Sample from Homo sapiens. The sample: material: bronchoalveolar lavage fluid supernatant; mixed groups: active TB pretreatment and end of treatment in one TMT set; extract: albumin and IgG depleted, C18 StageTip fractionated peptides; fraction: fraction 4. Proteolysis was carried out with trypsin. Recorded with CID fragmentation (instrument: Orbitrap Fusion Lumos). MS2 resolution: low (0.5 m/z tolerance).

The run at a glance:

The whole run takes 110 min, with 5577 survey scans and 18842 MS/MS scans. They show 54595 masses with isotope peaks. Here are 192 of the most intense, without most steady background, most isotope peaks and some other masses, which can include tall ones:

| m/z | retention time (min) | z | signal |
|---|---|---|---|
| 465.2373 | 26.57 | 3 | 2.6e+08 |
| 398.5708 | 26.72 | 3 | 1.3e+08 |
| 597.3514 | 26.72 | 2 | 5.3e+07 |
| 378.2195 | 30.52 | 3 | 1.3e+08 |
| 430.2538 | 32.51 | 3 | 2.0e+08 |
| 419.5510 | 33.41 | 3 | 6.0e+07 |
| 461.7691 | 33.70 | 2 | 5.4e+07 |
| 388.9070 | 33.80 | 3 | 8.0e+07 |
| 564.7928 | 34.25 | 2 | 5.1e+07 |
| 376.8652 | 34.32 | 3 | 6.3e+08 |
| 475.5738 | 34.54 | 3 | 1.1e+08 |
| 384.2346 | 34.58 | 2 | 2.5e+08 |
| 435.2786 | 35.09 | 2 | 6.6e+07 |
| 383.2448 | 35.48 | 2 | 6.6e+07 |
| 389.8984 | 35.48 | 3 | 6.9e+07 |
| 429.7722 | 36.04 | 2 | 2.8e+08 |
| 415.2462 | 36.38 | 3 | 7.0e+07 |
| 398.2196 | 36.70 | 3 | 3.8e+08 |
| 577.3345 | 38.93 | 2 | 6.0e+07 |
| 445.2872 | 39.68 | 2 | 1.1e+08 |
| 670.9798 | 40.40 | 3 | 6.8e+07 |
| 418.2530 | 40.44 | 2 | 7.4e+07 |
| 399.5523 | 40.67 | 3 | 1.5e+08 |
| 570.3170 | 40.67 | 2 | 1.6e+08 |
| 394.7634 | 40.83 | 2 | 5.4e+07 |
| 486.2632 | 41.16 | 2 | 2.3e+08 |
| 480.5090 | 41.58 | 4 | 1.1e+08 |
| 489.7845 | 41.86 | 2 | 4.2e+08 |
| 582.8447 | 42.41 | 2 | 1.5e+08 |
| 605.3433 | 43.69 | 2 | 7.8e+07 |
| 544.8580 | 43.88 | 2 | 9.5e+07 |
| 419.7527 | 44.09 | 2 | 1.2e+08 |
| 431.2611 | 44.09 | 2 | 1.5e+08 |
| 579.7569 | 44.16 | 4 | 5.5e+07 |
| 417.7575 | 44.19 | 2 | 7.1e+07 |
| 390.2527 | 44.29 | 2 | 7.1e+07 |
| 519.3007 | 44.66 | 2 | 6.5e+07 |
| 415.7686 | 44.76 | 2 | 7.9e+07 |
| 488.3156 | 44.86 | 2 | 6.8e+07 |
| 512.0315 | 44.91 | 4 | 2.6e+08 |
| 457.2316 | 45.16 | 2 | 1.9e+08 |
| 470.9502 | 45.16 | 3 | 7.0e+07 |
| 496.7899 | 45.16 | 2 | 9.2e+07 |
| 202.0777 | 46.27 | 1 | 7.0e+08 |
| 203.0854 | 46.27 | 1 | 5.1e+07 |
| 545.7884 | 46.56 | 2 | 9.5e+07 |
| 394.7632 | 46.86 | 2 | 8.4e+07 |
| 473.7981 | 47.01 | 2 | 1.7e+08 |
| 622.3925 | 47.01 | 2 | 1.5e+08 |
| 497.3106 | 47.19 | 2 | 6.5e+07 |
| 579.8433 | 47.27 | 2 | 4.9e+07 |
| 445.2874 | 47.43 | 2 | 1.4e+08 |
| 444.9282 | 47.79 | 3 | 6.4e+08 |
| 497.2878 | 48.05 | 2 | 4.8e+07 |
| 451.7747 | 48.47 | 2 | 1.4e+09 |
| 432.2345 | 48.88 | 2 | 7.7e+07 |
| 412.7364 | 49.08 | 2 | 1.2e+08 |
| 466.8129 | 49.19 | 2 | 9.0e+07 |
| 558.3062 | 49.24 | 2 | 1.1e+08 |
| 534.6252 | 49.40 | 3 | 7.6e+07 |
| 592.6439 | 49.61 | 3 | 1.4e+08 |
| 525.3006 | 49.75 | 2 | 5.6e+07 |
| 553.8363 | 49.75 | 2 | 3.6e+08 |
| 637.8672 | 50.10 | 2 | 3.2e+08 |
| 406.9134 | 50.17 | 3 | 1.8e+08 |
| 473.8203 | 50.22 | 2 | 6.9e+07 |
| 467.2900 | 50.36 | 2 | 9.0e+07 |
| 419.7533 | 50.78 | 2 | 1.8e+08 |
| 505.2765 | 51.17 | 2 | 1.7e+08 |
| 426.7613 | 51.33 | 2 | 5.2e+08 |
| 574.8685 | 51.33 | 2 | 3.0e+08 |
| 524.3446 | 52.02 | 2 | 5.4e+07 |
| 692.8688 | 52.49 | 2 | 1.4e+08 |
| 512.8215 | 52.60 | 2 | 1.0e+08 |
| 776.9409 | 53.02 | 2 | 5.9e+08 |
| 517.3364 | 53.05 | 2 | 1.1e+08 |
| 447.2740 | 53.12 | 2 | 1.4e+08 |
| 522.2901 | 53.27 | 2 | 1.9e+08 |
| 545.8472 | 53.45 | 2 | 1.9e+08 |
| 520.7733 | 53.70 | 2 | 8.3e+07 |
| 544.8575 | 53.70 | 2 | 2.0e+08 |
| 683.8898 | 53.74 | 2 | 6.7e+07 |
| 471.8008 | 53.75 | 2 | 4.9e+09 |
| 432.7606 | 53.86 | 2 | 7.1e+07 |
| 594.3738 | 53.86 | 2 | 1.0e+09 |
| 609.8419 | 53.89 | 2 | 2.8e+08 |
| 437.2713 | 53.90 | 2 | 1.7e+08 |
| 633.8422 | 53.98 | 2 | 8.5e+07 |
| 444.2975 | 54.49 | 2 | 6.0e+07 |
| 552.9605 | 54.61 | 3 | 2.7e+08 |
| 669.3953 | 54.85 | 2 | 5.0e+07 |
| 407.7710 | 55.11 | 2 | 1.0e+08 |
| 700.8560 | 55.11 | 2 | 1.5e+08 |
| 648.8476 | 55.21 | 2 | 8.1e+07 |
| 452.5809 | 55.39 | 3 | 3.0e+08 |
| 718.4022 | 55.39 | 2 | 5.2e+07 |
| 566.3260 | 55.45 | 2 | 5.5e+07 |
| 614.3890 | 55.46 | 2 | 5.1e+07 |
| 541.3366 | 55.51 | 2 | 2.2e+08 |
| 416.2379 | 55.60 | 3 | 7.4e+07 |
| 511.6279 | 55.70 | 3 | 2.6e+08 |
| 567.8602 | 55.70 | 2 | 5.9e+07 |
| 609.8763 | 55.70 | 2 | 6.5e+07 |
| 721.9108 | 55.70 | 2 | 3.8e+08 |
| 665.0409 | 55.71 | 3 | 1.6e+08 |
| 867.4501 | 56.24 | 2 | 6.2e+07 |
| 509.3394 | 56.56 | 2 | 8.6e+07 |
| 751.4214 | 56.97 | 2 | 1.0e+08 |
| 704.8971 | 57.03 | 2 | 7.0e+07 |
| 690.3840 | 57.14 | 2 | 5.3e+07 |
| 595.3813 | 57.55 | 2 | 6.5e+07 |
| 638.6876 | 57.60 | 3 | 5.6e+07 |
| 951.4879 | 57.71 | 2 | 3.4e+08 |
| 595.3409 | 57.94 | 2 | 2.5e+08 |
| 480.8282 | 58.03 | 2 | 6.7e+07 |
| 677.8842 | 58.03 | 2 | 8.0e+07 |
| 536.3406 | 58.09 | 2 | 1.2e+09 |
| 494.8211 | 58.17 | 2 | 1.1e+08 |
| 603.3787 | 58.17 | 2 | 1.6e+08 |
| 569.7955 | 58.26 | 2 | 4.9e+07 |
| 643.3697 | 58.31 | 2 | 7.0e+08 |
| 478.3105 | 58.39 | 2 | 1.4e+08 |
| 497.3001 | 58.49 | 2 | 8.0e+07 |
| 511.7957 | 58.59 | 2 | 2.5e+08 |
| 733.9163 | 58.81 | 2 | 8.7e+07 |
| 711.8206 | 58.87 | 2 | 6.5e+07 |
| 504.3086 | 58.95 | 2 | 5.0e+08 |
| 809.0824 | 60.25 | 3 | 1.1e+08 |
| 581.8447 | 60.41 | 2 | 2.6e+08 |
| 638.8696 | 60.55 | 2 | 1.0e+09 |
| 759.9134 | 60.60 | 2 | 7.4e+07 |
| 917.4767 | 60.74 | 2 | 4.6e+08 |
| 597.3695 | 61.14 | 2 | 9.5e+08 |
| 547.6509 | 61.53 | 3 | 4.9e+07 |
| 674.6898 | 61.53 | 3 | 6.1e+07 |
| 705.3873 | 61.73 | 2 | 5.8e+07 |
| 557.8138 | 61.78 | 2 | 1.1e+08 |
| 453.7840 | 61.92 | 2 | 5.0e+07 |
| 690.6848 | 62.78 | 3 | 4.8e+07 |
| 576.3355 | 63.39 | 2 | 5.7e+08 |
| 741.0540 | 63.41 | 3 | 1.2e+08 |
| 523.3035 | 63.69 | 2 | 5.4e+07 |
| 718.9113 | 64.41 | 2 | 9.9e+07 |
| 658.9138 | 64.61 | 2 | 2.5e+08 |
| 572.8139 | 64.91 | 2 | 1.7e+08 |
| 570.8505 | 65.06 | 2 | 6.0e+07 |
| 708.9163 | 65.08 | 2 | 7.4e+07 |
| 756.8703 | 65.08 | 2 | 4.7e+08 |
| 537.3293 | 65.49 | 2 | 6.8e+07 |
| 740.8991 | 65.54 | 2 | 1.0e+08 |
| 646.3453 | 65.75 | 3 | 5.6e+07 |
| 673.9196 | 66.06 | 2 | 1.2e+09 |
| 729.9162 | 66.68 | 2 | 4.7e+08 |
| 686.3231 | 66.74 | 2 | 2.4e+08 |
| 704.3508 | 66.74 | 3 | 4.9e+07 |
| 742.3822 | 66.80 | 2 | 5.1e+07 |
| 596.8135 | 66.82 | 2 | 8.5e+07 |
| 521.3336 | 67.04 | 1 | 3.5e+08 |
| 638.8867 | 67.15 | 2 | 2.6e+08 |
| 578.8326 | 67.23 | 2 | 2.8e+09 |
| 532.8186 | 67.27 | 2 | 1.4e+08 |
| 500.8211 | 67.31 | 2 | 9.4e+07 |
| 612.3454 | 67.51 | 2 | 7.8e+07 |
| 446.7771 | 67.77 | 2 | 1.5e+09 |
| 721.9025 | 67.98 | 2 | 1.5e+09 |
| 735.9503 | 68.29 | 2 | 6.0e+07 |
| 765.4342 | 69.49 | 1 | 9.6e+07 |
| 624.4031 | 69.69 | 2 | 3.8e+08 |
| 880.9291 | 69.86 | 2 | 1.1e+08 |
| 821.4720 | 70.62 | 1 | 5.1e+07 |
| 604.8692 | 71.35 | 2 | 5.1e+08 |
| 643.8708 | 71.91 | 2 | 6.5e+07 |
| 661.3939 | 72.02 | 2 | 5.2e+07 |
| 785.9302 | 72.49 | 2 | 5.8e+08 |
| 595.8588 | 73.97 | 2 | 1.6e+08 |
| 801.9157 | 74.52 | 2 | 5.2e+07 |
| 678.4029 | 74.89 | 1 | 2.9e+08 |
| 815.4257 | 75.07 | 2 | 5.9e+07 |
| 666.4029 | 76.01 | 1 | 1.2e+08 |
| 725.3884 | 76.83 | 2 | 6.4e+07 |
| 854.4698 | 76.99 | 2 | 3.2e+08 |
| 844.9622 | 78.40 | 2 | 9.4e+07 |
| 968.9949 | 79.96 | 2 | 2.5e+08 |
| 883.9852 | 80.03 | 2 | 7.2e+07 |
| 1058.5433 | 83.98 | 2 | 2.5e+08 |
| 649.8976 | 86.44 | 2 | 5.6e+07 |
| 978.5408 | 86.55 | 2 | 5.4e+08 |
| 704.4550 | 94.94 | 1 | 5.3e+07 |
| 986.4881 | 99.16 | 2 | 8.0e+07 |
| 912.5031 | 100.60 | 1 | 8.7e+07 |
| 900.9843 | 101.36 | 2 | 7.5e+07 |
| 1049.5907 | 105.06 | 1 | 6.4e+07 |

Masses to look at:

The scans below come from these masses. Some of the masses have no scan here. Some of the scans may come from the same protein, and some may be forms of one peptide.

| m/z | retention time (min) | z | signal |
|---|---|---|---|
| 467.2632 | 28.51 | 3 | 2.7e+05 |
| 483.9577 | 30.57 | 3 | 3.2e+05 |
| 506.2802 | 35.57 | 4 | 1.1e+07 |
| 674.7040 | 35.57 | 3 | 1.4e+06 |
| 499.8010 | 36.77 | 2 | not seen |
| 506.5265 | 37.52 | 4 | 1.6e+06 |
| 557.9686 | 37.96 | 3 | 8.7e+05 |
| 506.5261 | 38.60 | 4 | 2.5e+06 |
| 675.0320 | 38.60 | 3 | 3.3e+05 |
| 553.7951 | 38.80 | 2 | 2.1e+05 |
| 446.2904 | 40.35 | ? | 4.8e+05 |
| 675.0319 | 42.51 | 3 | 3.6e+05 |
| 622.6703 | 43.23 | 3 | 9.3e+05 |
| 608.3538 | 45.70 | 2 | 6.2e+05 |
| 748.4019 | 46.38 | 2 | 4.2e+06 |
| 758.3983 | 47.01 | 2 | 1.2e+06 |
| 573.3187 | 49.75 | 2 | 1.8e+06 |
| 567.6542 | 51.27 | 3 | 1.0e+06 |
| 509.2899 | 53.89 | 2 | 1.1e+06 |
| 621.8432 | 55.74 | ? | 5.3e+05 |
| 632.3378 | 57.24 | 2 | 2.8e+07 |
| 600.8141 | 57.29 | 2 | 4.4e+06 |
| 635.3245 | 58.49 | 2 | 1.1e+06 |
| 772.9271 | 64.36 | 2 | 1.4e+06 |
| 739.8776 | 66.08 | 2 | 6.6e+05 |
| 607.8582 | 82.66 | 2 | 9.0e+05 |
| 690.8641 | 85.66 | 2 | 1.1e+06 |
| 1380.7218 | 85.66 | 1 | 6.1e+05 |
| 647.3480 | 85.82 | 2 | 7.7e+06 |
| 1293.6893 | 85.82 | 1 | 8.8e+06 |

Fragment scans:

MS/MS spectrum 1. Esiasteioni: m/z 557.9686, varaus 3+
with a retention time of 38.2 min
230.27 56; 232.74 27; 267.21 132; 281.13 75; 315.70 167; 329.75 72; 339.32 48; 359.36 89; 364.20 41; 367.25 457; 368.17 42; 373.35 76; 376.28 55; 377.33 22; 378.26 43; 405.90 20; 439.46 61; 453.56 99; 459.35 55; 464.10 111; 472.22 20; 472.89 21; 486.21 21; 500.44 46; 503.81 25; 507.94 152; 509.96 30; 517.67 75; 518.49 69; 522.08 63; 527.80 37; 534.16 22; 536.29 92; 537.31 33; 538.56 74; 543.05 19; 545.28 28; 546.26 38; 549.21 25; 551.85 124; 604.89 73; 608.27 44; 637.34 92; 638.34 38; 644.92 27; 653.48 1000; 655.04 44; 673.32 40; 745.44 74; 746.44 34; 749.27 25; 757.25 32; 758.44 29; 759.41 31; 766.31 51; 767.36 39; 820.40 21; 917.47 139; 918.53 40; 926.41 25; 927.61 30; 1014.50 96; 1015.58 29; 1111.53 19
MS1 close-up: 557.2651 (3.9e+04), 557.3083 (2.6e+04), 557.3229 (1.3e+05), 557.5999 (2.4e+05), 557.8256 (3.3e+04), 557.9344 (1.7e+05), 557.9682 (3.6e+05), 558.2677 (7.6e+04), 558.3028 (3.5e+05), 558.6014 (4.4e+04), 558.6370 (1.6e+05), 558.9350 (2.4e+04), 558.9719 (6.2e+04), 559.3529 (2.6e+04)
Peak annotations:
545.28: y4
673.32: y5
820.40: y6
917.47: y7
459.35: y7^2+
1014.50: y8
507.94: y8^2+
1111.53: y9
604.89: y10^2+
653.48: y11^2+
367.25: b1
464.10: b2
500.44: b7^2+
339.32: a1
368.17: b1 13C
918.53: y7 13C
1015.58: y8 13C
Rank 1: [TMT6plex]-HPPPPPFQNQQR
ID confidence: 0.99
Runners-up: none in contention

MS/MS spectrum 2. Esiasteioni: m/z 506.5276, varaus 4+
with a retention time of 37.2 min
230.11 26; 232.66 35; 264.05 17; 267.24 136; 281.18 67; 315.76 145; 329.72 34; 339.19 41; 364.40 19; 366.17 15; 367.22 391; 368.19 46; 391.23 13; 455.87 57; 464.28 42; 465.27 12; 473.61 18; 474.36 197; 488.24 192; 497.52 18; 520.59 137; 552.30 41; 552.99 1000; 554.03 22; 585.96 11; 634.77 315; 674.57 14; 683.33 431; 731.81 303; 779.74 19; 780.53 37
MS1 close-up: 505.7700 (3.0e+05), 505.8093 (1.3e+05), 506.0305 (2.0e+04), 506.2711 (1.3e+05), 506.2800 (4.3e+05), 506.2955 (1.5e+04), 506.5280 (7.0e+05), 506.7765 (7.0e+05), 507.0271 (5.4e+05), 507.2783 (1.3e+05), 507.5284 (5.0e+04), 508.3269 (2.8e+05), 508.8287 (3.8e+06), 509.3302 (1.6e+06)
Relative to scan 1, this peptide measures about 351.20 Da heavier. The peaks in common include scan 1's b1 and b2. Shifted by that mass, divided by the ion's charge: scan 1's y7^2+ to 634.77 (y10^2+ here), y8^2+ to 683.33 (y11^2+ here), y10^2+ to 780.53 (y13^2+ here).
Peak annotations:
634.77: y10^2+
683.33: y11^2+
731.81: y12^2+
488.24: y12^3+
780.53: y13^2+
520.59: y13^3+
367.22: b1
464.28: b2
232.66: b2^2+
281.18: b3^2+
329.72: b4^2+
339.19: a1
368.19: b1 13C
465.27: b2 13C
Rank 1: [TMT6plex]-HPPPPPFQN[Deamidated]QQRPPR
ID confidence: 0.75
Runners-up: [TMT6plex]-HPPPPPFQ[Deamidated]NQQRPPR [0.15]
These differ only in where the modification sits.

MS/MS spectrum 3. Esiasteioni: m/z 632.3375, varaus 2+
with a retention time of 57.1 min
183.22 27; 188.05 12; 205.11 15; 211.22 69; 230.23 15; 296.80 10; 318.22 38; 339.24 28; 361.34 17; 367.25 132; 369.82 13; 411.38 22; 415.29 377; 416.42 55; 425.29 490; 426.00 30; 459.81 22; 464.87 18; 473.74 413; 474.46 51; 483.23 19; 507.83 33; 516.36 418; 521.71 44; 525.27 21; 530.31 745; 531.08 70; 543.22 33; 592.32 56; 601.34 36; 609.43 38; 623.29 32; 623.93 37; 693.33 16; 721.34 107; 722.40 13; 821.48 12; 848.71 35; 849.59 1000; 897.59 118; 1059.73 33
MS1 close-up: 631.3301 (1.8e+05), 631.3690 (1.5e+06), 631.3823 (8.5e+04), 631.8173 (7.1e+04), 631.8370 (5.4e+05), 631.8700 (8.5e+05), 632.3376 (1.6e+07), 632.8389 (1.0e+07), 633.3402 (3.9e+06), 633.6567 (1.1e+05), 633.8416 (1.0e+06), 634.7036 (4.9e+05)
Peak annotations:
205.11: y1
318.22: y2
415.29: y3
543.22: y4
897.59: y7
367.25: b1
592.32: b3
721.34: b4
849.59: b5
425.29: b5^2+
473.74: b6^2+
1059.73: b7
530.31: b7^2+
525.27: y4-H2O
339.24: a1
623.29: prec-H2O^2+
416.42: y3 13C
722.40: b4 13C
Rank 1: [TMT6plex]-HPQEQPLW
ID confidence: 0.99
Runners-up: none in contention

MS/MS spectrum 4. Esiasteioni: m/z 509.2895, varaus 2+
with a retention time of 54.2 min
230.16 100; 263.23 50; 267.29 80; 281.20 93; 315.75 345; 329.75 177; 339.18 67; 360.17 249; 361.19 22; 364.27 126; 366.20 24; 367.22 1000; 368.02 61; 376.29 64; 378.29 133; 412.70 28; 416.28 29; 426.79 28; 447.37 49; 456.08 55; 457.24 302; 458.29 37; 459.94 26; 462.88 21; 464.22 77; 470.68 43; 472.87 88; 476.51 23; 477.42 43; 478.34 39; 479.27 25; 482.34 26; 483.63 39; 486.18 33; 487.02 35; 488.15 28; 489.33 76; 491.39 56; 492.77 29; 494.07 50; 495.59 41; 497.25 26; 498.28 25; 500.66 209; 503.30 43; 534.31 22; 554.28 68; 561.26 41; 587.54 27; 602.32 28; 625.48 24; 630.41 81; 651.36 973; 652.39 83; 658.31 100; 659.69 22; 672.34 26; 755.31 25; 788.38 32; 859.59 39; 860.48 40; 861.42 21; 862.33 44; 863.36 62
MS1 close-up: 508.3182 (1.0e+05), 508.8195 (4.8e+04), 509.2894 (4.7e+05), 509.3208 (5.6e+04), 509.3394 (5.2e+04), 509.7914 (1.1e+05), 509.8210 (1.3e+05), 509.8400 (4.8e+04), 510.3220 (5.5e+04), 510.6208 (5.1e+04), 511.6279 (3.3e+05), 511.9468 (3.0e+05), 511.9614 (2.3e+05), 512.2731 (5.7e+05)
Relative to scan 1, this peptide measures about 654.32 Da lighter. Recurring here: scan 1's b1 and b2. Moved by the same mass: scan 1's y7 to 263.23 (y2 here), y8 to 360.17 (y3 here), y9 to 457.24 (y4 here).
Peak annotations:
263.23: y2
360.17: y3
457.24: y4
554.28: y5
651.36: y6
367.22: b1
464.22: b2
561.26: b3
658.31: b4
329.75: b4^2+
378.29: b5^2+
339.18: a1
630.41: a4
361.19: y3 13C
458.29: y4 13C
652.39: y6 13C
Rank 1: [TMT6plex]-HPPPPPF
ID confidence: 0.99
Runners-up: none in contention

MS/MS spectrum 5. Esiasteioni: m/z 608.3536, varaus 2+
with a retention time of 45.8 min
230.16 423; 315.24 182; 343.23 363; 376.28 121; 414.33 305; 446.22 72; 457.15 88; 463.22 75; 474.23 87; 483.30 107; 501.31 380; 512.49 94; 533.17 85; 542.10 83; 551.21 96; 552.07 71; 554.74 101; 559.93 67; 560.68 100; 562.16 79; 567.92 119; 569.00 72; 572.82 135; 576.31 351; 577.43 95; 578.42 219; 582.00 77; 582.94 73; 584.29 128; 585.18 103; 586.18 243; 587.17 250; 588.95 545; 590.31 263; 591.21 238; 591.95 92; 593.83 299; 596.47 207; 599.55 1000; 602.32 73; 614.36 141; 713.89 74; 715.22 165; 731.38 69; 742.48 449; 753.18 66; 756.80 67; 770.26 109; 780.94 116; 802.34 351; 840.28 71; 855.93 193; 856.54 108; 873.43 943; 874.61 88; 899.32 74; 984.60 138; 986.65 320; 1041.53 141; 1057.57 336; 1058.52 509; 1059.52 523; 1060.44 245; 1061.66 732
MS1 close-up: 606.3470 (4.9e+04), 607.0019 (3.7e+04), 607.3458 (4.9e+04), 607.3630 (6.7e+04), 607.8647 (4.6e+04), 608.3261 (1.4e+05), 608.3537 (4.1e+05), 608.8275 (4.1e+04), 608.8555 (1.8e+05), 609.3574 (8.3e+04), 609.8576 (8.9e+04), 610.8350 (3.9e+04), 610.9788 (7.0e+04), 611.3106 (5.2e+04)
Peak annotations:
474.23: y4
602.32: y5
802.34: y7
873.43: y8
343.23: b1
414.33: b2
501.31: b3
614.36: b4
742.48: b5
856.54: b6
984.60: b7
1041.53: b8
457.15: y4-NH3
584.29: y5-H2O
483.30: b3-H2O
596.47: b4-H2O
315.24: a1
599.55: prec-H2O^2+
874.61: y8 13C
Rank 1: [TMT6plex]-LASIQNQGR
ID confidence: 0.99
Runners-up: none in contention

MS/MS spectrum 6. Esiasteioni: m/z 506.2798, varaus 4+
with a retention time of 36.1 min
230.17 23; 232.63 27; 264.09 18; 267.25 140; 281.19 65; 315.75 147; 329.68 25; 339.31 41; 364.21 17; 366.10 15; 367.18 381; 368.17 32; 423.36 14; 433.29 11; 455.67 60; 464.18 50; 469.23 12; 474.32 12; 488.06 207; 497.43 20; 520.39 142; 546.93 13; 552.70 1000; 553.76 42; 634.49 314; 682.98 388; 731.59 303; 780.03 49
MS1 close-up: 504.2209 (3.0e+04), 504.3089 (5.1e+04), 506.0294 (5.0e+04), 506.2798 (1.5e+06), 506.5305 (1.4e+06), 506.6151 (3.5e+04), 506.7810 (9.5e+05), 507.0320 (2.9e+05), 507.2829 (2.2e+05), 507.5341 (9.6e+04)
Against scan 1, this peptide measures about 350.21 Da heavier. Shared peaks include scan 1's b1 and b2. Shifted by that mass, divided by the ion's charge: that scan's y7^2+ to 634.49 (y10^2+ here), y8^2+ to 682.98 (y11^2+ here), y10^2+ to 780.03 (y13^2+ here).
Peak annotations:
634.49: y10^2+
682.98: y11^2+
455.67: y11^3+
731.59: y12^2+
488.06: y12^3+
780.03: y13^2+
520.39: y13^3+
552.70: y14^3+
367.18: b1
464.18: b2
232.63: b2^2+
281.19: b3^2+
329.68: b4^2+
339.31: a1
368.17: b1 13C
Rank 1: [TMT6plex]-HPPPPPFQNQQRPPR
ID confidence: 0.90
Runners-up: none in contention

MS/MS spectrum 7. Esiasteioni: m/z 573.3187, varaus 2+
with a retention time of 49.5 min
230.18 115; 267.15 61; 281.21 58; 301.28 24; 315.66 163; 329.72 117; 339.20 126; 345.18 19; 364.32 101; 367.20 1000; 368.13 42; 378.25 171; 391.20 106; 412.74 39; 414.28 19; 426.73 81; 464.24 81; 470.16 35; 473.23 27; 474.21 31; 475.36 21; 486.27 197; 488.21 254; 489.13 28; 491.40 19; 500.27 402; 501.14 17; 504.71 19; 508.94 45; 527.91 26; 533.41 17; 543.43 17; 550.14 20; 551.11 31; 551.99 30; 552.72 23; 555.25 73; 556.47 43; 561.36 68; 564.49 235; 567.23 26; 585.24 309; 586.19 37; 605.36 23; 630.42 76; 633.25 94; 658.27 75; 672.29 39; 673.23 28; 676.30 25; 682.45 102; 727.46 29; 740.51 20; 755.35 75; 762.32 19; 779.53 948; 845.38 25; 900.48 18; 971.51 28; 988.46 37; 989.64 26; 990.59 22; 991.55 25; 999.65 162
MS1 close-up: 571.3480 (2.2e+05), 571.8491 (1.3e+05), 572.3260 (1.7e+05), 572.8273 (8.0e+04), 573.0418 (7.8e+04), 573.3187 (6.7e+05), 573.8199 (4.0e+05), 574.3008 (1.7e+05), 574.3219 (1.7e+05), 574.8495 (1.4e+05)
Compared with scan 4, the neutral mass is about 128.06 Da heavier. Shared peaks include that scan's b1, b2, b3, b4, b4^2+ and b5^2+. Shifted by that mass: that scan's y2 to 391.20 (y3 here), y3 to 488.21 (y4 here), y4 to 585.24 (y5 here), y5 to 682.45 (y6 here), y6 to 779.53 (y7 here).
Peak annotations:
391.20: y3
488.21: y4
585.24: y5
682.45: y6
779.53: y7
367.20: b1
464.24: b2
561.36: b3
658.27: b4
329.72: b4^2+
755.35: b5
378.25: b5^2+
426.73: b6^2+
999.65: b7
500.27: b7^2+
567.23: y5-H2O
339.20: a1
727.46: a5
971.51: a7
564.49: prec-H2O^2+
368.13: b1 13C
489.13: y4 13C
586.19: y5 13C
Rank 1: [TMT6plex]-HPPPPPFQ
ID confidence: 0.99
Runners-up: none in contention

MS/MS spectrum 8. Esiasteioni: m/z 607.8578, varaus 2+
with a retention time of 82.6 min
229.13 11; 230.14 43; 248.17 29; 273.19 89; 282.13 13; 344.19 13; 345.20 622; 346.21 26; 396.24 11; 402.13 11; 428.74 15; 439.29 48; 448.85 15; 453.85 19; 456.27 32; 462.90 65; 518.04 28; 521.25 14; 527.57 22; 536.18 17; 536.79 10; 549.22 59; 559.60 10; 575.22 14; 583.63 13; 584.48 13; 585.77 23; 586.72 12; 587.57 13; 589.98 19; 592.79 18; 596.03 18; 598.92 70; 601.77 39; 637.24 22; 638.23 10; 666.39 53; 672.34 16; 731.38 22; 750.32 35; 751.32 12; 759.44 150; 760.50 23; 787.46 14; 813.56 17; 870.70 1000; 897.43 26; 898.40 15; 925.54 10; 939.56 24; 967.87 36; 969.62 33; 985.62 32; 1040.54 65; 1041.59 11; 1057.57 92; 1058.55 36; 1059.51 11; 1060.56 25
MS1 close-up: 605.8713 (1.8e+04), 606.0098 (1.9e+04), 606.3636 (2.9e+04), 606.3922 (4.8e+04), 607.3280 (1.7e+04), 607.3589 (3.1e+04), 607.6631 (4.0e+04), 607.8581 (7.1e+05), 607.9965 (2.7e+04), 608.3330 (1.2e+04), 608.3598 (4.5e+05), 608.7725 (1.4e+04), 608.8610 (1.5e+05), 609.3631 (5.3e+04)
Peak annotations:
456.27: y4
666.39: y6
870.70: y8
345.20: b1
549.22: b3
759.44: b5
969.62: b7
1040.54: b8
439.29: y4-NH3
731.38: a5
598.92: prec-H2O^2+
760.50: b5 13C
1041.59: b8 13C
Rank 1: [TMT6plex]-N[Deamidated]GFPLPLAR
ID confidence: 0.99
Runners-up: none in contention

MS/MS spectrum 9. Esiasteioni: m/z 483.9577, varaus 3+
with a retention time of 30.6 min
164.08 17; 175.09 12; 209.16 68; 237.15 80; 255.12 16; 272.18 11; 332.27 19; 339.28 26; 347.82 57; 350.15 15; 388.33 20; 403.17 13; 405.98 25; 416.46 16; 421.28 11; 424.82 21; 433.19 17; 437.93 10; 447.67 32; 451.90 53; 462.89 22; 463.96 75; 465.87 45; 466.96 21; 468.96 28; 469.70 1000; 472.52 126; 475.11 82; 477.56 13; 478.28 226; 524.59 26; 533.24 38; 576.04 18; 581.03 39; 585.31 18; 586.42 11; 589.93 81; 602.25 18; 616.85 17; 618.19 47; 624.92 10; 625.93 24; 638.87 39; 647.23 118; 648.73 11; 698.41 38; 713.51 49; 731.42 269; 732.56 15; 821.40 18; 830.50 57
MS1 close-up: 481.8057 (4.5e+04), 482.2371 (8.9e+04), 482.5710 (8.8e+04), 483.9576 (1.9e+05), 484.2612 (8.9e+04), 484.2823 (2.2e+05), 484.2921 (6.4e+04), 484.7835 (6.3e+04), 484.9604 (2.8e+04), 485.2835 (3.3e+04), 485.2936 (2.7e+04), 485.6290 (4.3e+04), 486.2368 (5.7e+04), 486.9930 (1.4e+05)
Peak annotations:
472.52: y4
713.51: y6
589.93: b8^2+
478.28: prec-H2O^3+
Rank 1: [TMT6plex]-R[Deamidated]GHRQLSLPR
ID confidence: 0.80
Runners-up: none in contention

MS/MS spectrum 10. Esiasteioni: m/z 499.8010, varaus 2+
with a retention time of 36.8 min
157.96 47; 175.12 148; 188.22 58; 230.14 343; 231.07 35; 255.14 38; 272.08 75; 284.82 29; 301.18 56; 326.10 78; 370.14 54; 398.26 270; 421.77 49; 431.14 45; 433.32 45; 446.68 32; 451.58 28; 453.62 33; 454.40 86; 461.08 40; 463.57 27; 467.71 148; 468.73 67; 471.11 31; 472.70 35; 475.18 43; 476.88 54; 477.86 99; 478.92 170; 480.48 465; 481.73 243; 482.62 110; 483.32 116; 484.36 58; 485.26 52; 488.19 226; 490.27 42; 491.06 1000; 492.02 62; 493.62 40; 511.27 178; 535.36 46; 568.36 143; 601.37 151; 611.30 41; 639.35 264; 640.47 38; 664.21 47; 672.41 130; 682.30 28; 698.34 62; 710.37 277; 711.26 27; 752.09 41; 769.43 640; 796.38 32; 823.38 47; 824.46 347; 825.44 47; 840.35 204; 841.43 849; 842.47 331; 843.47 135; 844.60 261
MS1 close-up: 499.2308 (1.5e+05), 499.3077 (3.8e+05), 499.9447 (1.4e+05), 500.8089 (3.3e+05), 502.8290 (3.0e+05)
Peak annotations:
175.12: y1
431.14: y4
488.19: y5
601.37: y6
301.18: y6^2+
672.41: y7
398.26: b2
511.27: b3
568.36: b4
639.35: b5
710.37: b6
824.46: b7
272.08: y2-NH3
483.32: a3
491.06: prec-H2O^2+
640.47: b5 13C
711.26: b6 13C
825.44: b7 13C
Rank 1: [TMT6plex]-PALGAANR
ID confidence: 0.99
Runners-up: none in contention

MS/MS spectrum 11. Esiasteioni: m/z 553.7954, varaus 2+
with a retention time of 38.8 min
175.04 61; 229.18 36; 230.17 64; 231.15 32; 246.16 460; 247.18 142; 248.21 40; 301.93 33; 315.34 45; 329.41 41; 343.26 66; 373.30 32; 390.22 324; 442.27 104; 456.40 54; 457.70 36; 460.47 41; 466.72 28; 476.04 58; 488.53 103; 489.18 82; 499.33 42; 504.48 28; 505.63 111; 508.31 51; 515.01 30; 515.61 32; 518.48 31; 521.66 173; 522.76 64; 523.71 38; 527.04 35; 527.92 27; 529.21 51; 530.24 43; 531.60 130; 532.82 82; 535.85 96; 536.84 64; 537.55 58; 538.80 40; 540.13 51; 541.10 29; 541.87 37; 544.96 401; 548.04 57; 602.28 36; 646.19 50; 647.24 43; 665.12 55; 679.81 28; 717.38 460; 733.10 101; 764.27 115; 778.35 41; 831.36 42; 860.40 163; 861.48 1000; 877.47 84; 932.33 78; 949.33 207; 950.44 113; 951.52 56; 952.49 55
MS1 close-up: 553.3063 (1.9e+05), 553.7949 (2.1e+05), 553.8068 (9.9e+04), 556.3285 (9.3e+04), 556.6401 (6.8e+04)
Peak annotations:
175.04: y1
390.22: y3
665.12: y5
764.27: y6
343.26: b1
442.27: b2
602.28: b3
717.38: b4
831.36: b5
932.33: b6
315.34: a1
544.96: prec-H2O^2+
Rank 1: [TMT6plex]-LVC[Carbamidomethyl]DNTR
ID confidence: 0.98
Runners-up: none in contention

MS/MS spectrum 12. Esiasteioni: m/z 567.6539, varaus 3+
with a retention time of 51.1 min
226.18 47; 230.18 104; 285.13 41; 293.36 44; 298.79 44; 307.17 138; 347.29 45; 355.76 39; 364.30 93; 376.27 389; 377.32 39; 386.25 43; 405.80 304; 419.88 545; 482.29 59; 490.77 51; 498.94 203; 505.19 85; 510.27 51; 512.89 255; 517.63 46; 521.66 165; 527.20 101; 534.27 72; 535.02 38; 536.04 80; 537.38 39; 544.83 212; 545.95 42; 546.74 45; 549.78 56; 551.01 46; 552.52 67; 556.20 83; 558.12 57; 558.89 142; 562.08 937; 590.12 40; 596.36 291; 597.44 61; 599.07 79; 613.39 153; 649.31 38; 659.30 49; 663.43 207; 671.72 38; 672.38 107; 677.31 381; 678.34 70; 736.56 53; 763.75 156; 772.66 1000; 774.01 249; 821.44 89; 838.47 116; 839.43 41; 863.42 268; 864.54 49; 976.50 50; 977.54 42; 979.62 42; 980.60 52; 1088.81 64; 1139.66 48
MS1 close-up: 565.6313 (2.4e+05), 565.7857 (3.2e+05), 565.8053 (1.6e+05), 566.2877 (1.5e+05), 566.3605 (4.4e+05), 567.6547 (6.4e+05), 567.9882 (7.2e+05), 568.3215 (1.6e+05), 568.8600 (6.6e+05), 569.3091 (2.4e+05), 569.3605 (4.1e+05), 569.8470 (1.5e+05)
Peak annotations:
376.27: y1
505.19: y2
677.31: y4
863.42: y5
544.83: y7^2+
386.25: b1
613.39: b3
307.17: b3^2+
355.76: b4^2+
838.47: b5
419.88: b5^2+
512.89: b6^2+
1139.66: b7
663.43: b9^2+
659.30: y4-H2O
482.29: b2-NH3
596.36: b3-NH3
821.44: b5-NH3
377.32: y1 13C
597.44: b3-NH3 13C
678.34: y4 13C
839.43: b5 13C
864.54: y5 13C
Rank 1: [TMT6plex]-RLNPQWDGEK[TMT6plex]
ID confidence: 0.99
Runners-up: none in contention

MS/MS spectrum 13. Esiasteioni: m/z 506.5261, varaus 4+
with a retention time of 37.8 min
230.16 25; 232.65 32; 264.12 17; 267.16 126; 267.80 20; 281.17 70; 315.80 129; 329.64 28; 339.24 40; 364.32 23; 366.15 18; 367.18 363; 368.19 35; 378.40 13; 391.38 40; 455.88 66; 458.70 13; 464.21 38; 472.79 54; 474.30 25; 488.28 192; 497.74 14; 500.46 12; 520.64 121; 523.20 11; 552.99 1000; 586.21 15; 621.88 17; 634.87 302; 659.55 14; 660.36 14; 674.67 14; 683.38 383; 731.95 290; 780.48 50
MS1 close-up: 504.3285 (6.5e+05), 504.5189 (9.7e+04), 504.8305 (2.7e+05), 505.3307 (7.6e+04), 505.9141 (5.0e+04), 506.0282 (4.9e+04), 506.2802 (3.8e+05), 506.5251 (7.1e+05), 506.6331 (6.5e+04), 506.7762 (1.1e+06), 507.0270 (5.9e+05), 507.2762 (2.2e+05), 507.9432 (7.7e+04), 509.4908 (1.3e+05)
Against scan 6, this peptide measures about 0.99 Da heavier. Recurring here: scan 6's b4^2+, y10^2+, y11^2+, y12^2+, y12^3+, y13^2+, y13^3+ and y14^3+.
Peak annotations:
634.87: y10^2+
683.38: y11^2+
731.95: y12^2+
488.28: y12^3+
780.48: y13^2+
520.64: y13^3+
552.99: y14^3+
367.18: b1
464.21: b2
232.65: b2^2+
281.17: b3^2+
329.64: b4^2+
339.24: a1
368.19: b1 13C
Rank 1: [TMT6plex]-HPPPPPFQN[Deamidated]QQRPPR
ID confidence: 0.85
Runners-up: [TMT6plex]-HPPPPPFQ[Deamidated]NQQRPPR [0.10]
These differ only in where the modification sits.

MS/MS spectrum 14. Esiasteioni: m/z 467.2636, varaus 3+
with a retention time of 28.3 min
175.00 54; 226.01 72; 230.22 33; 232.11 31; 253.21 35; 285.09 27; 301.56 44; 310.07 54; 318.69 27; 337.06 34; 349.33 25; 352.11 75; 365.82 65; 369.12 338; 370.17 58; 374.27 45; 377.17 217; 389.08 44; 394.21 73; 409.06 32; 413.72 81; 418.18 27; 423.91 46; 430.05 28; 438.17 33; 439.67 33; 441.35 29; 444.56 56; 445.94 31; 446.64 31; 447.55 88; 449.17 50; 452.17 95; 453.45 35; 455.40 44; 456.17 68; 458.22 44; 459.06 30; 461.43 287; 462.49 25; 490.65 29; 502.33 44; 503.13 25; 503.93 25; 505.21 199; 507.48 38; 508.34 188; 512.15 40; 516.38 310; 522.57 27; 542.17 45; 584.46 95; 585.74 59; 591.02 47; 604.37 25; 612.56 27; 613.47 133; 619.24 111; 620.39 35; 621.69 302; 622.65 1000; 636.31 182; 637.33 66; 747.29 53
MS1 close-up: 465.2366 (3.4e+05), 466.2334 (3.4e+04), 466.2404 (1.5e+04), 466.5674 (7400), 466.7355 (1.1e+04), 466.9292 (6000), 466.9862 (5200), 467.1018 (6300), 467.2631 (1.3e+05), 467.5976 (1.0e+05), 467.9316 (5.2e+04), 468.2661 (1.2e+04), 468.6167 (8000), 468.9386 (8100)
Peak annotations:
175.00: y1
369.12: y3
512.15: y8^2+
377.17: b1
505.21: b2
619.24: b3
747.29: b4
516.38: b6^2+
613.47: b8^2+
636.31: y5-NH3
461.43: prec-H2O^3+
370.17: y3 13C
620.39: b3 13C
637.33: y5-NH3 13C
Rank 1: [TMT6plex]-FQNQQRPPR
ID confidence: 0.98
Runners-up: none in contention

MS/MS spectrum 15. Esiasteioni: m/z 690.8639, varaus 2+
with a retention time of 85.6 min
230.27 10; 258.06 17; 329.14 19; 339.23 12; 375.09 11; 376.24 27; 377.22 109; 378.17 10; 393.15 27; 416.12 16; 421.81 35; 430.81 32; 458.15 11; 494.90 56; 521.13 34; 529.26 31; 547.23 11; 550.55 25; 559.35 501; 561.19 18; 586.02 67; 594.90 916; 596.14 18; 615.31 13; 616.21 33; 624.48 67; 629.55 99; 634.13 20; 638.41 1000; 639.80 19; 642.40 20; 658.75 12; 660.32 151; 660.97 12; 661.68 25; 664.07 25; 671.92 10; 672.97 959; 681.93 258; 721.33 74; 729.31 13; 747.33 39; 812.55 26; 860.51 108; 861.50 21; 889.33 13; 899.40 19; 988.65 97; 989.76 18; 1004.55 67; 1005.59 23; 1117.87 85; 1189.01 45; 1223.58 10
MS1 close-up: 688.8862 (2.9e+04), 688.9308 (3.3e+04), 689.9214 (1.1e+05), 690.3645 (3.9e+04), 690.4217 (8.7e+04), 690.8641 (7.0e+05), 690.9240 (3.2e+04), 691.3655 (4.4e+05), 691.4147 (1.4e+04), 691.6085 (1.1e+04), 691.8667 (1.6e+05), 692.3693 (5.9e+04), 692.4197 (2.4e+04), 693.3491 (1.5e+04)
Peak annotations:
393.15: y4
521.13: y5
634.13: y6
721.33: y7
1004.55: y10
377.22: b1
660.32: b4
747.33: b5
860.51: b6
988.65: b7
1117.87: b8
616.21: y6-H2O
681.93: prec-H2O^2+
378.17: b1 13C
861.50: b6 13C
989.76: b7 13C
1005.59: y10 13C
Rank 1: [TMT6plex]-FPSVSLQEASS
ID confidence: 0.99
Runners-up: none in contention

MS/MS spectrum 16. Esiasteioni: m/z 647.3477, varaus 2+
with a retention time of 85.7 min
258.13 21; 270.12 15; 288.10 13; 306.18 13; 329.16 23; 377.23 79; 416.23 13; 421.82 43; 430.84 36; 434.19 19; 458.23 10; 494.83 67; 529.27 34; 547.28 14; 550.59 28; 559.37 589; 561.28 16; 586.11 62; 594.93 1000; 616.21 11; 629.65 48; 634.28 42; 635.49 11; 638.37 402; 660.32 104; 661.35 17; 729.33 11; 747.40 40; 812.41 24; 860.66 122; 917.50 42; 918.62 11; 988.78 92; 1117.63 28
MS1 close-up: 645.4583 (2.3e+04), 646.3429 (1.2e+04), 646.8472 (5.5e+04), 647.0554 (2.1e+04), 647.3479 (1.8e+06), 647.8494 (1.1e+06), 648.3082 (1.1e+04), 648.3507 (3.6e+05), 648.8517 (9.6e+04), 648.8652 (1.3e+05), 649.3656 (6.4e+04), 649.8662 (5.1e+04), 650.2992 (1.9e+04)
Against scan 15, this peptide measures about 87.03 Da lighter. Recurring here: that scan's b1, b4, b5, b6, b7 and b8. Moved by the same mass: that scan's y4 to 306.18 (y3 here), y5 to 434.19 (y4 here), y7 to 634.28 (y6 here), y10 to 917.50 (y9 here).
Peak annotations:
306.18: y3
434.19: y4
634.28: y6
917.50: y9
377.23: b1
561.28: b3
660.32: b4
747.40: b5
860.66: b6
988.78: b7
1117.63: b8
529.27: y5-H2O
638.37: prec-H2O^2+
661.35: b4 13C
918.62: y9 13C
Rank 1: [TMT6plex]-FPSVSLQEAS
ID confidence: 0.99
Runners-up: none in contention

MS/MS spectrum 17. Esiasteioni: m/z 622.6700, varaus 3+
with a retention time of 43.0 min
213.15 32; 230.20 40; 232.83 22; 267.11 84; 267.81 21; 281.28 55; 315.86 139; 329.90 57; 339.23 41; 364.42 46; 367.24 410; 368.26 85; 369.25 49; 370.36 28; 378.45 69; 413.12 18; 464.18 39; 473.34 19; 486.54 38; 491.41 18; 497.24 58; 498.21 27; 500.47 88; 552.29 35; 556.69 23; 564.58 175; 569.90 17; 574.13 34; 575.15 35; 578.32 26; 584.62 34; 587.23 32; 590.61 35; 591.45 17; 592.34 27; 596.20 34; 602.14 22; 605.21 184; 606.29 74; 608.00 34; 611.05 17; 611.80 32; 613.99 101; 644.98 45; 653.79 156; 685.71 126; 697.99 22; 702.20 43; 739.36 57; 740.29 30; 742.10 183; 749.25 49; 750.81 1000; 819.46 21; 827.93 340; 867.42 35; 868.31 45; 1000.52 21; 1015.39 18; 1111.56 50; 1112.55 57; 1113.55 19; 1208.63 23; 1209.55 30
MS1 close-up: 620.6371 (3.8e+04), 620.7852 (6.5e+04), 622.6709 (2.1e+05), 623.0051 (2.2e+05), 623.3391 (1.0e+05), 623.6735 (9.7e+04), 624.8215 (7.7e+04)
Against scan 6, the neutral mass is about 156.10 Da lighter. The peaks in common include that scan's b1 and b3^2+. Moved by the same mass, divided by the ion's charge: scan 6's y11^2+ to 605.21 (y10^2+ here), y12^2+ to 653.79 (y11^2+ here).
Peak annotations:
213.15: y2
497.24: y4
739.36: y6
867.42: y7
1111.56: y9
1208.63: y10
605.21: y10^2+
653.79: y11^2+
750.81: y13^2+
367.24: b1
281.28: b3^2+
500.47: b7^2+
564.58: b8^2+
685.71: b10^2+
827.93: b12^2+
742.10: y13-NH3^2+
339.23: a1
368.26: b1 13C
740.29: y6 13C
Rank 1: [TMT6plex]-HPPPPPFQNQQRPP
ID confidence: 0.99
Runners-up: none in contention

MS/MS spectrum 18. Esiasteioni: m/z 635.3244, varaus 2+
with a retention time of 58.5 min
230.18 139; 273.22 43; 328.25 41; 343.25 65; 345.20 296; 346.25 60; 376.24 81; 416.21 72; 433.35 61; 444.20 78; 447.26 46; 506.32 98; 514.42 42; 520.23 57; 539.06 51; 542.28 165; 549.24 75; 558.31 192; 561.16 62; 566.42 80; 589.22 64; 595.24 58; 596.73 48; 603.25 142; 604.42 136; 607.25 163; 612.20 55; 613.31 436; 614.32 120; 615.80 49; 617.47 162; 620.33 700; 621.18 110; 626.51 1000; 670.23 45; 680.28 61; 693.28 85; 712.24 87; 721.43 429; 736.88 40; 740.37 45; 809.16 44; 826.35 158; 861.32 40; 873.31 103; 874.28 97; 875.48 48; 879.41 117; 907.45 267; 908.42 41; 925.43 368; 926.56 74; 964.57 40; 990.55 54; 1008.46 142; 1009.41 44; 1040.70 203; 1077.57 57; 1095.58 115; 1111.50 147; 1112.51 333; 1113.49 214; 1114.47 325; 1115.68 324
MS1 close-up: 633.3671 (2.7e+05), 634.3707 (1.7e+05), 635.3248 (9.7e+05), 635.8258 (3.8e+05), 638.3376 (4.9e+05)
Peak annotations:
549.24: y4
712.24: y5
826.35: y6
925.43: y7
345.20: b1
444.20: b2
558.31: b3
721.43: b4
907.45: b5
1008.46: b6
1095.58: b7
990.55: b6-H2O
1077.57: b7-H2O
416.21: a2
879.41: a5
626.51: prec-H2O^2+
926.56: y7 13C
1009.41: b6 13C
Rank 1: [TMT6plex]-DVNYWTSR
ID confidence: 0.99
Runners-up: none in contention

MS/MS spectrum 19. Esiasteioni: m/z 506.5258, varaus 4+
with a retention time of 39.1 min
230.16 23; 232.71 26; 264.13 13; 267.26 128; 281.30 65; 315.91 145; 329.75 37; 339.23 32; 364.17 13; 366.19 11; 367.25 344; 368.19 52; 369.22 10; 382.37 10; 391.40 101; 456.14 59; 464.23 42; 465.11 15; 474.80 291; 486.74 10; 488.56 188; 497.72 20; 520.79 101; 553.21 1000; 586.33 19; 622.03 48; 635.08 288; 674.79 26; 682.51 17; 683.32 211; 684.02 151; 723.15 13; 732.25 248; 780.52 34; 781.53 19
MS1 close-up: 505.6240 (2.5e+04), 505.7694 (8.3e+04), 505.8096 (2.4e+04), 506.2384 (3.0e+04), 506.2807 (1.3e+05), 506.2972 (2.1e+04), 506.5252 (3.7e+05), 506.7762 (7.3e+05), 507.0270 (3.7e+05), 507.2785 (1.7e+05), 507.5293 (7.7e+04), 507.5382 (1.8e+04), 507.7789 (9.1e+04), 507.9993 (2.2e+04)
Same precursor as scan 13. The peaks in common include that scan's b4^2+, y10^2+, y11^2+, y12^2+, y12^3+, y13^2+, y13^3+ and y14^3+.
Peak annotations:
635.08: y10^2+
683.32: y11^2+
456.14: y11^3+
732.25: y12^2+
488.56: y12^3+
780.52: y13^2+
520.79: y13^3+
553.21: y14^3+
367.25: b1
464.23: b2
232.71: b2^2+
281.30: b3^2+
329.75: b4^2+
622.03: b9^2+
339.23: a1
391.40: y6^2+ or y9^3+
368.19: b1 13C
465.11: b2 13C
Rank 1: [TMT6plex]-HPPPPPFQN[Deamidated]QQRPPR
ID confidence: 0.80
Runners-up: [TMT6plex]-HPPPPPFQ[Deamidated]NQQRPPR [0.05]
These differ only in where the modification sits.

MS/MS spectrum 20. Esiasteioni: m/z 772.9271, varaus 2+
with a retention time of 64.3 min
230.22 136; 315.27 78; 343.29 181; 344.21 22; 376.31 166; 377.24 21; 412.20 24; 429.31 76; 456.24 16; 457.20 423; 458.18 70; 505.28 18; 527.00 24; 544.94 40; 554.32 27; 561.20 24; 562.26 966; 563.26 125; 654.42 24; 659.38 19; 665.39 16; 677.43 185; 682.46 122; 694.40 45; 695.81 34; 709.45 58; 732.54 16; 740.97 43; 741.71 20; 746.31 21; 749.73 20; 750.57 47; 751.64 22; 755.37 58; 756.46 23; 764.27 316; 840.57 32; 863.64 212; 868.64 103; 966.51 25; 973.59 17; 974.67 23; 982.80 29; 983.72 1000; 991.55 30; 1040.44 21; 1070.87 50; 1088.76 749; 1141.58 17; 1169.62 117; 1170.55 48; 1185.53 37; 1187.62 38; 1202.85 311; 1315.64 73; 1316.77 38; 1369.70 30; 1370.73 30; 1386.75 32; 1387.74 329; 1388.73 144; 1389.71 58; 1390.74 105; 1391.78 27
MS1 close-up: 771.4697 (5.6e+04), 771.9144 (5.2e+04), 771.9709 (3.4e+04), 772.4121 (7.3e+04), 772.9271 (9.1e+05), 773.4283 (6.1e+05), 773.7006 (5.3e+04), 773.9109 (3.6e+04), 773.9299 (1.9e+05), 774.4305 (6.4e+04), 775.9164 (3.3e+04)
Relative to scan 12, this peptide measures about 156.10 Da lighter. Recurring here: scan 12's y1, y2, y4, y5 and y7^2+. Moved by the same mass: scan 12's b3 to 457.20 (b2 here), b5 to 682.46 (b4 here), b7 to 983.72 (b6 here).
Peak annotations:
376.31: y1
505.28: y2
562.26: y3
677.43: y4
863.64: y5
991.55: y6
1088.76: y7
544.94: y7^2+
1202.85: y8
343.29: b1
457.20: b2
554.32: b3
682.46: b4
868.64: b5
983.72: b6
1040.44: b7
1169.62: b8
659.38: y4-H2O
973.59: y6-H2O
974.67: y6-NH3
1185.53: y8-NH3
665.39: b4-NH3
966.51: b6-NH3
315.27: a1
429.31: a2
654.42: a4
840.57: a5
764.27: prec-H2O^2+
377.24: y1 13C
458.18: b2 13C
563.26: y3 13C
1170.55: b8 13C
Rank 1: [TMT6plex]-LNPQWDGEK[TMT6plex]
ID confidence: 0.99
Runners-up: none in contention

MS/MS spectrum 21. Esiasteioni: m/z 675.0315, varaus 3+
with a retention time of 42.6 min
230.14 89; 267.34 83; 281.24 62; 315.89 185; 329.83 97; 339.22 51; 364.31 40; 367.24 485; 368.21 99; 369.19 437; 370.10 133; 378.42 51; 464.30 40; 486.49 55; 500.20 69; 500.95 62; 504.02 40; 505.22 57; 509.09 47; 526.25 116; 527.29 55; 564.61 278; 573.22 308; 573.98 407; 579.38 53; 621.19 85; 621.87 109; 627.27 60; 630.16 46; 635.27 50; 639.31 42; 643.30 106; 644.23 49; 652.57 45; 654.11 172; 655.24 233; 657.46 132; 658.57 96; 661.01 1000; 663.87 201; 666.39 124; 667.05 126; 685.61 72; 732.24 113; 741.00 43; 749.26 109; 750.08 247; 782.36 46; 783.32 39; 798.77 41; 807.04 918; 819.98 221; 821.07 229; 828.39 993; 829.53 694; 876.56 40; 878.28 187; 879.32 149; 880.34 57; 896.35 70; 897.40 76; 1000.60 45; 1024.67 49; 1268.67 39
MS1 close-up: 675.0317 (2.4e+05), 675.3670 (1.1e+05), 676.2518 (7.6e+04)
The same neutral mass as scan 13, at another charge, but 5 min later. A modification may sit on another residue here, which would move the fragments between the two sites. Shared peaks include that scan's b1, b2, b3^2+, b4^2+ and y12^2+.
Peak annotations:
369.19: y3
526.25: y4
654.11: y5
782.36: y6
896.35: y7
1024.67: y8
1268.67: y10
732.24: y12^2+
367.24: b1
464.30: b2
281.24: b3^2+
329.83: b4^2+
378.42: b5^2+
500.20: b7^2+
564.61: b8^2+
621.19: b9^2+
685.61: b10^2+
749.26: b11^2+
828.39: b12^2+
876.56: b13^2+
339.22: a1
368.21: b1 13C
370.10: y3 13C
Rank 1: [TMT6plex]-HPPPPPFQNQQR[Deamidated]PPR
ID confidence: 0.90
Runners-up: none in contention

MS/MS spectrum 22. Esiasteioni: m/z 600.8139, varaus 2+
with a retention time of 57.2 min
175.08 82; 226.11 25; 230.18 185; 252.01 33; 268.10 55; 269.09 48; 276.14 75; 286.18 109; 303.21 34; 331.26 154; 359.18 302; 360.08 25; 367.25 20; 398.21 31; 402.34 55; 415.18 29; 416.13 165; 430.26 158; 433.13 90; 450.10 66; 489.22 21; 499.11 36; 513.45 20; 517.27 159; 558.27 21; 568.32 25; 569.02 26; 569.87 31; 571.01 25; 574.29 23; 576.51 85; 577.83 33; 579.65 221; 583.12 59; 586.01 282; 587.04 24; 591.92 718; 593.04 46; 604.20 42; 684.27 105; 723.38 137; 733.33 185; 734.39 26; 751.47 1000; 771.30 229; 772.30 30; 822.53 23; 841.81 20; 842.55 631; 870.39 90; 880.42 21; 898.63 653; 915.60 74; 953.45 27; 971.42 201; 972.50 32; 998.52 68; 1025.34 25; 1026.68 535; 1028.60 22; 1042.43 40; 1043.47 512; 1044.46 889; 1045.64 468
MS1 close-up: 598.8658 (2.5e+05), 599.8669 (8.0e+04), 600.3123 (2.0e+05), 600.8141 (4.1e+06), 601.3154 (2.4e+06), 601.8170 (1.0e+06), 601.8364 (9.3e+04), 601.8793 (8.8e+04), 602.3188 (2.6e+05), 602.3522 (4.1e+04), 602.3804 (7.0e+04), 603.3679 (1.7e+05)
Peak annotations:
175.08: y1
303.21: y2
450.10: y3
684.27: y5
771.30: y6
842.55: y7
359.18: b1
430.26: b2
517.27: b3
604.20: b4
751.47: b5
898.63: b6
1026.68: b7
286.18: y2-NH3
433.13: y3-NH3
733.33: b5-H2O
880.42: b6-H2O
331.26: a1
402.34: a2
489.22: a3
723.38: a5
870.39: a6
998.52: a7
591.92: prec-H2O^2+
360.08: b1 13C
734.39: b5-H2O 13C
772.30: y6 13C
Rank 1: [TMT6plex]-EASSFFQR
ID confidence: 0.99
Runners-up: none in contention

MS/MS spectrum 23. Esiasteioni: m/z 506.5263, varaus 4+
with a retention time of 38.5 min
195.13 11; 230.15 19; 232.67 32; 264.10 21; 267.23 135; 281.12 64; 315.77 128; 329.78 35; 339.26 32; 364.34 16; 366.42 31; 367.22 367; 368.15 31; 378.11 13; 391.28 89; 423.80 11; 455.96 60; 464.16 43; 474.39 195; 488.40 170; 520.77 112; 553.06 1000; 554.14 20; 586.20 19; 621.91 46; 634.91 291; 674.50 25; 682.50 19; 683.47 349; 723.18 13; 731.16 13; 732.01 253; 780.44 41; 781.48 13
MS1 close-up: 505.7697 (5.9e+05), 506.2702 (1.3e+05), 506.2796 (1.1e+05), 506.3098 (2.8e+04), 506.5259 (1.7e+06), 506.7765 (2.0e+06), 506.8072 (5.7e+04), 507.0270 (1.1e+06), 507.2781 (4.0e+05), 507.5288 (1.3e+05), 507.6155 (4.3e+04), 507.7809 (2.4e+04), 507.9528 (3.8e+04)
Same precursor as scan 13. Recurring here: scan 13's b4^2+, y10^2+, y11^2+, y12^2+, y12^3+, y13^2+, y13^3+ and y14^3+.
Peak annotations:
634.91: y10^2+
683.47: y11^2+
455.96: y11^3+
732.01: y12^2+
488.40: y12^3+
780.44: y13^2+
520.77: y13^3+
553.06: y14^3+
367.22: b1
464.16: b2
232.67: b2^2+
281.12: b3^2+
329.78: b4^2+
621.91: b9^2+
339.26: a1
391.28: y6^2+ or y9^3+
368.15: b1 13C
Rank 1: [TMT6plex]-HPPPPPFQN[Deamidated]QQRPPR
ID confidence: 0.85
Runners-up: [TMT6plex]-HPPPPPFQ[Deamidated]NQQRPPR [0.05]
These differ only in where the modification sits.

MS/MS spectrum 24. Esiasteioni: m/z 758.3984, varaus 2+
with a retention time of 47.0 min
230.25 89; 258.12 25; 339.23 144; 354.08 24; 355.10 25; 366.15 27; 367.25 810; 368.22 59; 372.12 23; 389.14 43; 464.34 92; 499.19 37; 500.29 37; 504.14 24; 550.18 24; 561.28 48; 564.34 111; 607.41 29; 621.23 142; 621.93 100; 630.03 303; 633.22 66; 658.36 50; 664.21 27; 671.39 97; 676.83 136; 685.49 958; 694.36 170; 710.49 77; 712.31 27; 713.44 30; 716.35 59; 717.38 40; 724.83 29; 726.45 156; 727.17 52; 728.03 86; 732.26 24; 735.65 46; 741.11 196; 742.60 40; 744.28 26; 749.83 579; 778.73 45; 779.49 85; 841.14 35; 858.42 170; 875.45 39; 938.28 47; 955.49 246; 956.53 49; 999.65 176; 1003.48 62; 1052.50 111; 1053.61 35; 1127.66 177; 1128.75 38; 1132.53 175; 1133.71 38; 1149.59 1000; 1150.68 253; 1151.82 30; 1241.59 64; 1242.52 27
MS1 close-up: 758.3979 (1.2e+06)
Relative to scan 1, this peptide measures about 156.10 Da lighter. Shared peaks include that scan's b1 and b2. Moved by the same mass: that scan's y4 to 389.14 (y3 here), y8 to 858.42 (y7 here), y9 to 955.49 (y8 here).
Peak annotations:
389.14: y3
858.42: y7
955.49: y8
1052.50: y9
1149.59: y10
367.25: b1
464.34: b2
561.28: b3
658.36: b4
999.65: b7
1127.66: b8
564.34: b8^2+
1241.59: b9
685.49: b10^2+
258.12: y2-NH3
499.19: y4-H2O
744.28: y6-NH3
1132.53: y10-NH3
339.23: a1
749.83: prec-H2O^2+
368.22: b1 13C
956.53: y8 13C
1053.61: y9 13C
1128.75: b8 13C
1133.71: y10-NH3 13C
1150.68: y10 13C
1242.52: b9 13C
Rank 1: [TMT6plex]-HPPPPPFQNQQ
ID confidence: 0.99
Runners-up: none in contention

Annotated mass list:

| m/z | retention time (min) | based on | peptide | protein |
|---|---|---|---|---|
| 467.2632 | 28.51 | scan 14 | [TMT6plex]-FQNQQRPPR | PRR4 |
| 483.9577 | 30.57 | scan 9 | [TMT6plex]-R[Deamidated]GHRQLSLPR (uncertain) | PRR4, if the peptide is right |
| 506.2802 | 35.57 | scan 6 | [TMT6plex]-HPPPPPFQNQQRPPR | PRR4 |
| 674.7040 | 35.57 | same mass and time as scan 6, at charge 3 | [TMT6plex]-HPPPPPFQNQQRPPR | PRR4 |
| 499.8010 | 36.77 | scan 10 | [TMT6plex]-PALGAANR | LPO |
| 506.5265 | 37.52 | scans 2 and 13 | [TMT6plex]-HPPPPPFQN[Deamidated]QQRPPR (site uncertain) | PRR4 |
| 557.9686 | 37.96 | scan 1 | [TMT6plex]-HPPPPPFQNQQR | PRR4 |
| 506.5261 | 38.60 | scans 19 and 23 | [TMT6plex]-HPPPPPFQN[Deamidated]QQRPPR (site uncertain) | PRR4 |
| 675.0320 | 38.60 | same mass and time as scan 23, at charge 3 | [TMT6plex]-HPPPPPFQN[Deamidated]QQRPPR (site uncertain) | PRR4 |
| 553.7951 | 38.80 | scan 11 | [TMT6plex]-LVC[Carbamidomethyl]DNTR | LPO |
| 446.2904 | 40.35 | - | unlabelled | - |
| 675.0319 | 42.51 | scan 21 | [TMT6plex]-HPPPPPFQNQQR[Deamidated]PPR | PRR4 |
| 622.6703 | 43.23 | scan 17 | [TMT6plex]-HPPPPPFQNQQRPP | PRR4 |
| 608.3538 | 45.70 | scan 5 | [TMT6plex]-LASIQNQGR | AZU1 |
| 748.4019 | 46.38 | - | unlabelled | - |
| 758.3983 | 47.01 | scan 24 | [TMT6plex]-HPPPPPFQNQQ | PRR4 |
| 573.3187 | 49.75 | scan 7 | [TMT6plex]-HPPPPPFQ | PRR4 |
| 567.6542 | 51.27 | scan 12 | [TMT6plex]-RLNPQWDGEK[TMT6plex] | LPO |
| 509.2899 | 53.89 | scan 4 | [TMT6plex]-HPPPPPF | PRR4 |
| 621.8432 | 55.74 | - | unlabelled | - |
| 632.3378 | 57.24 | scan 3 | [TMT6plex]-HPQEQPLW | PRR4 |
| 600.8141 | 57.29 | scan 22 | [TMT6plex]-EASSFFQR | PRR4 |
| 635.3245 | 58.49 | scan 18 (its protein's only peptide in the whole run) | [TMT6plex]-DVNYWTSR | HAVCR2 (rests on one peptide) |
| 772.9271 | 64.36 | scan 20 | [TMT6plex]-LNPQWDGEK[TMT6plex] | LPO |
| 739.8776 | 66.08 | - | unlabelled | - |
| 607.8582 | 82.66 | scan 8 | [TMT6plex]-N[Deamidated]GFPLPLAR | LPO |
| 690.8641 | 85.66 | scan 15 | [TMT6plex]-FPSVSLQEASS | PRR4 |
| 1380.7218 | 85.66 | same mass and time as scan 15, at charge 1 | [TMT6plex]-FPSVSLQEASS | PRR4 |
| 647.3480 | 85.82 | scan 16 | [TMT6plex]-FPSVSLQEAS | PRR4 |
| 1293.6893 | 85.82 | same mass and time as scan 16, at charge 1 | [TMT6plex]-FPSVSLQEAS | PRR4 |

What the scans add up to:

- Scans 1, 2, 3, 4, 6, 7, 13, 14, 15, 16, 17, 19, 21, 22, 23 and 24: 11 peptides of Proline-rich protein 4 (PRR4, Q16378). These scans cover residues 82-96, 107-121 and 127-134 of its 134 residues. Scan 9 may belong here too.
- Scans 8, 10, 11, 12 and 20: 5 peptides of Lactoperoxidase (LPO, P22079). These scans cover residues 151-158, 185-193, 399-408 and 669-675 of its 712 residues.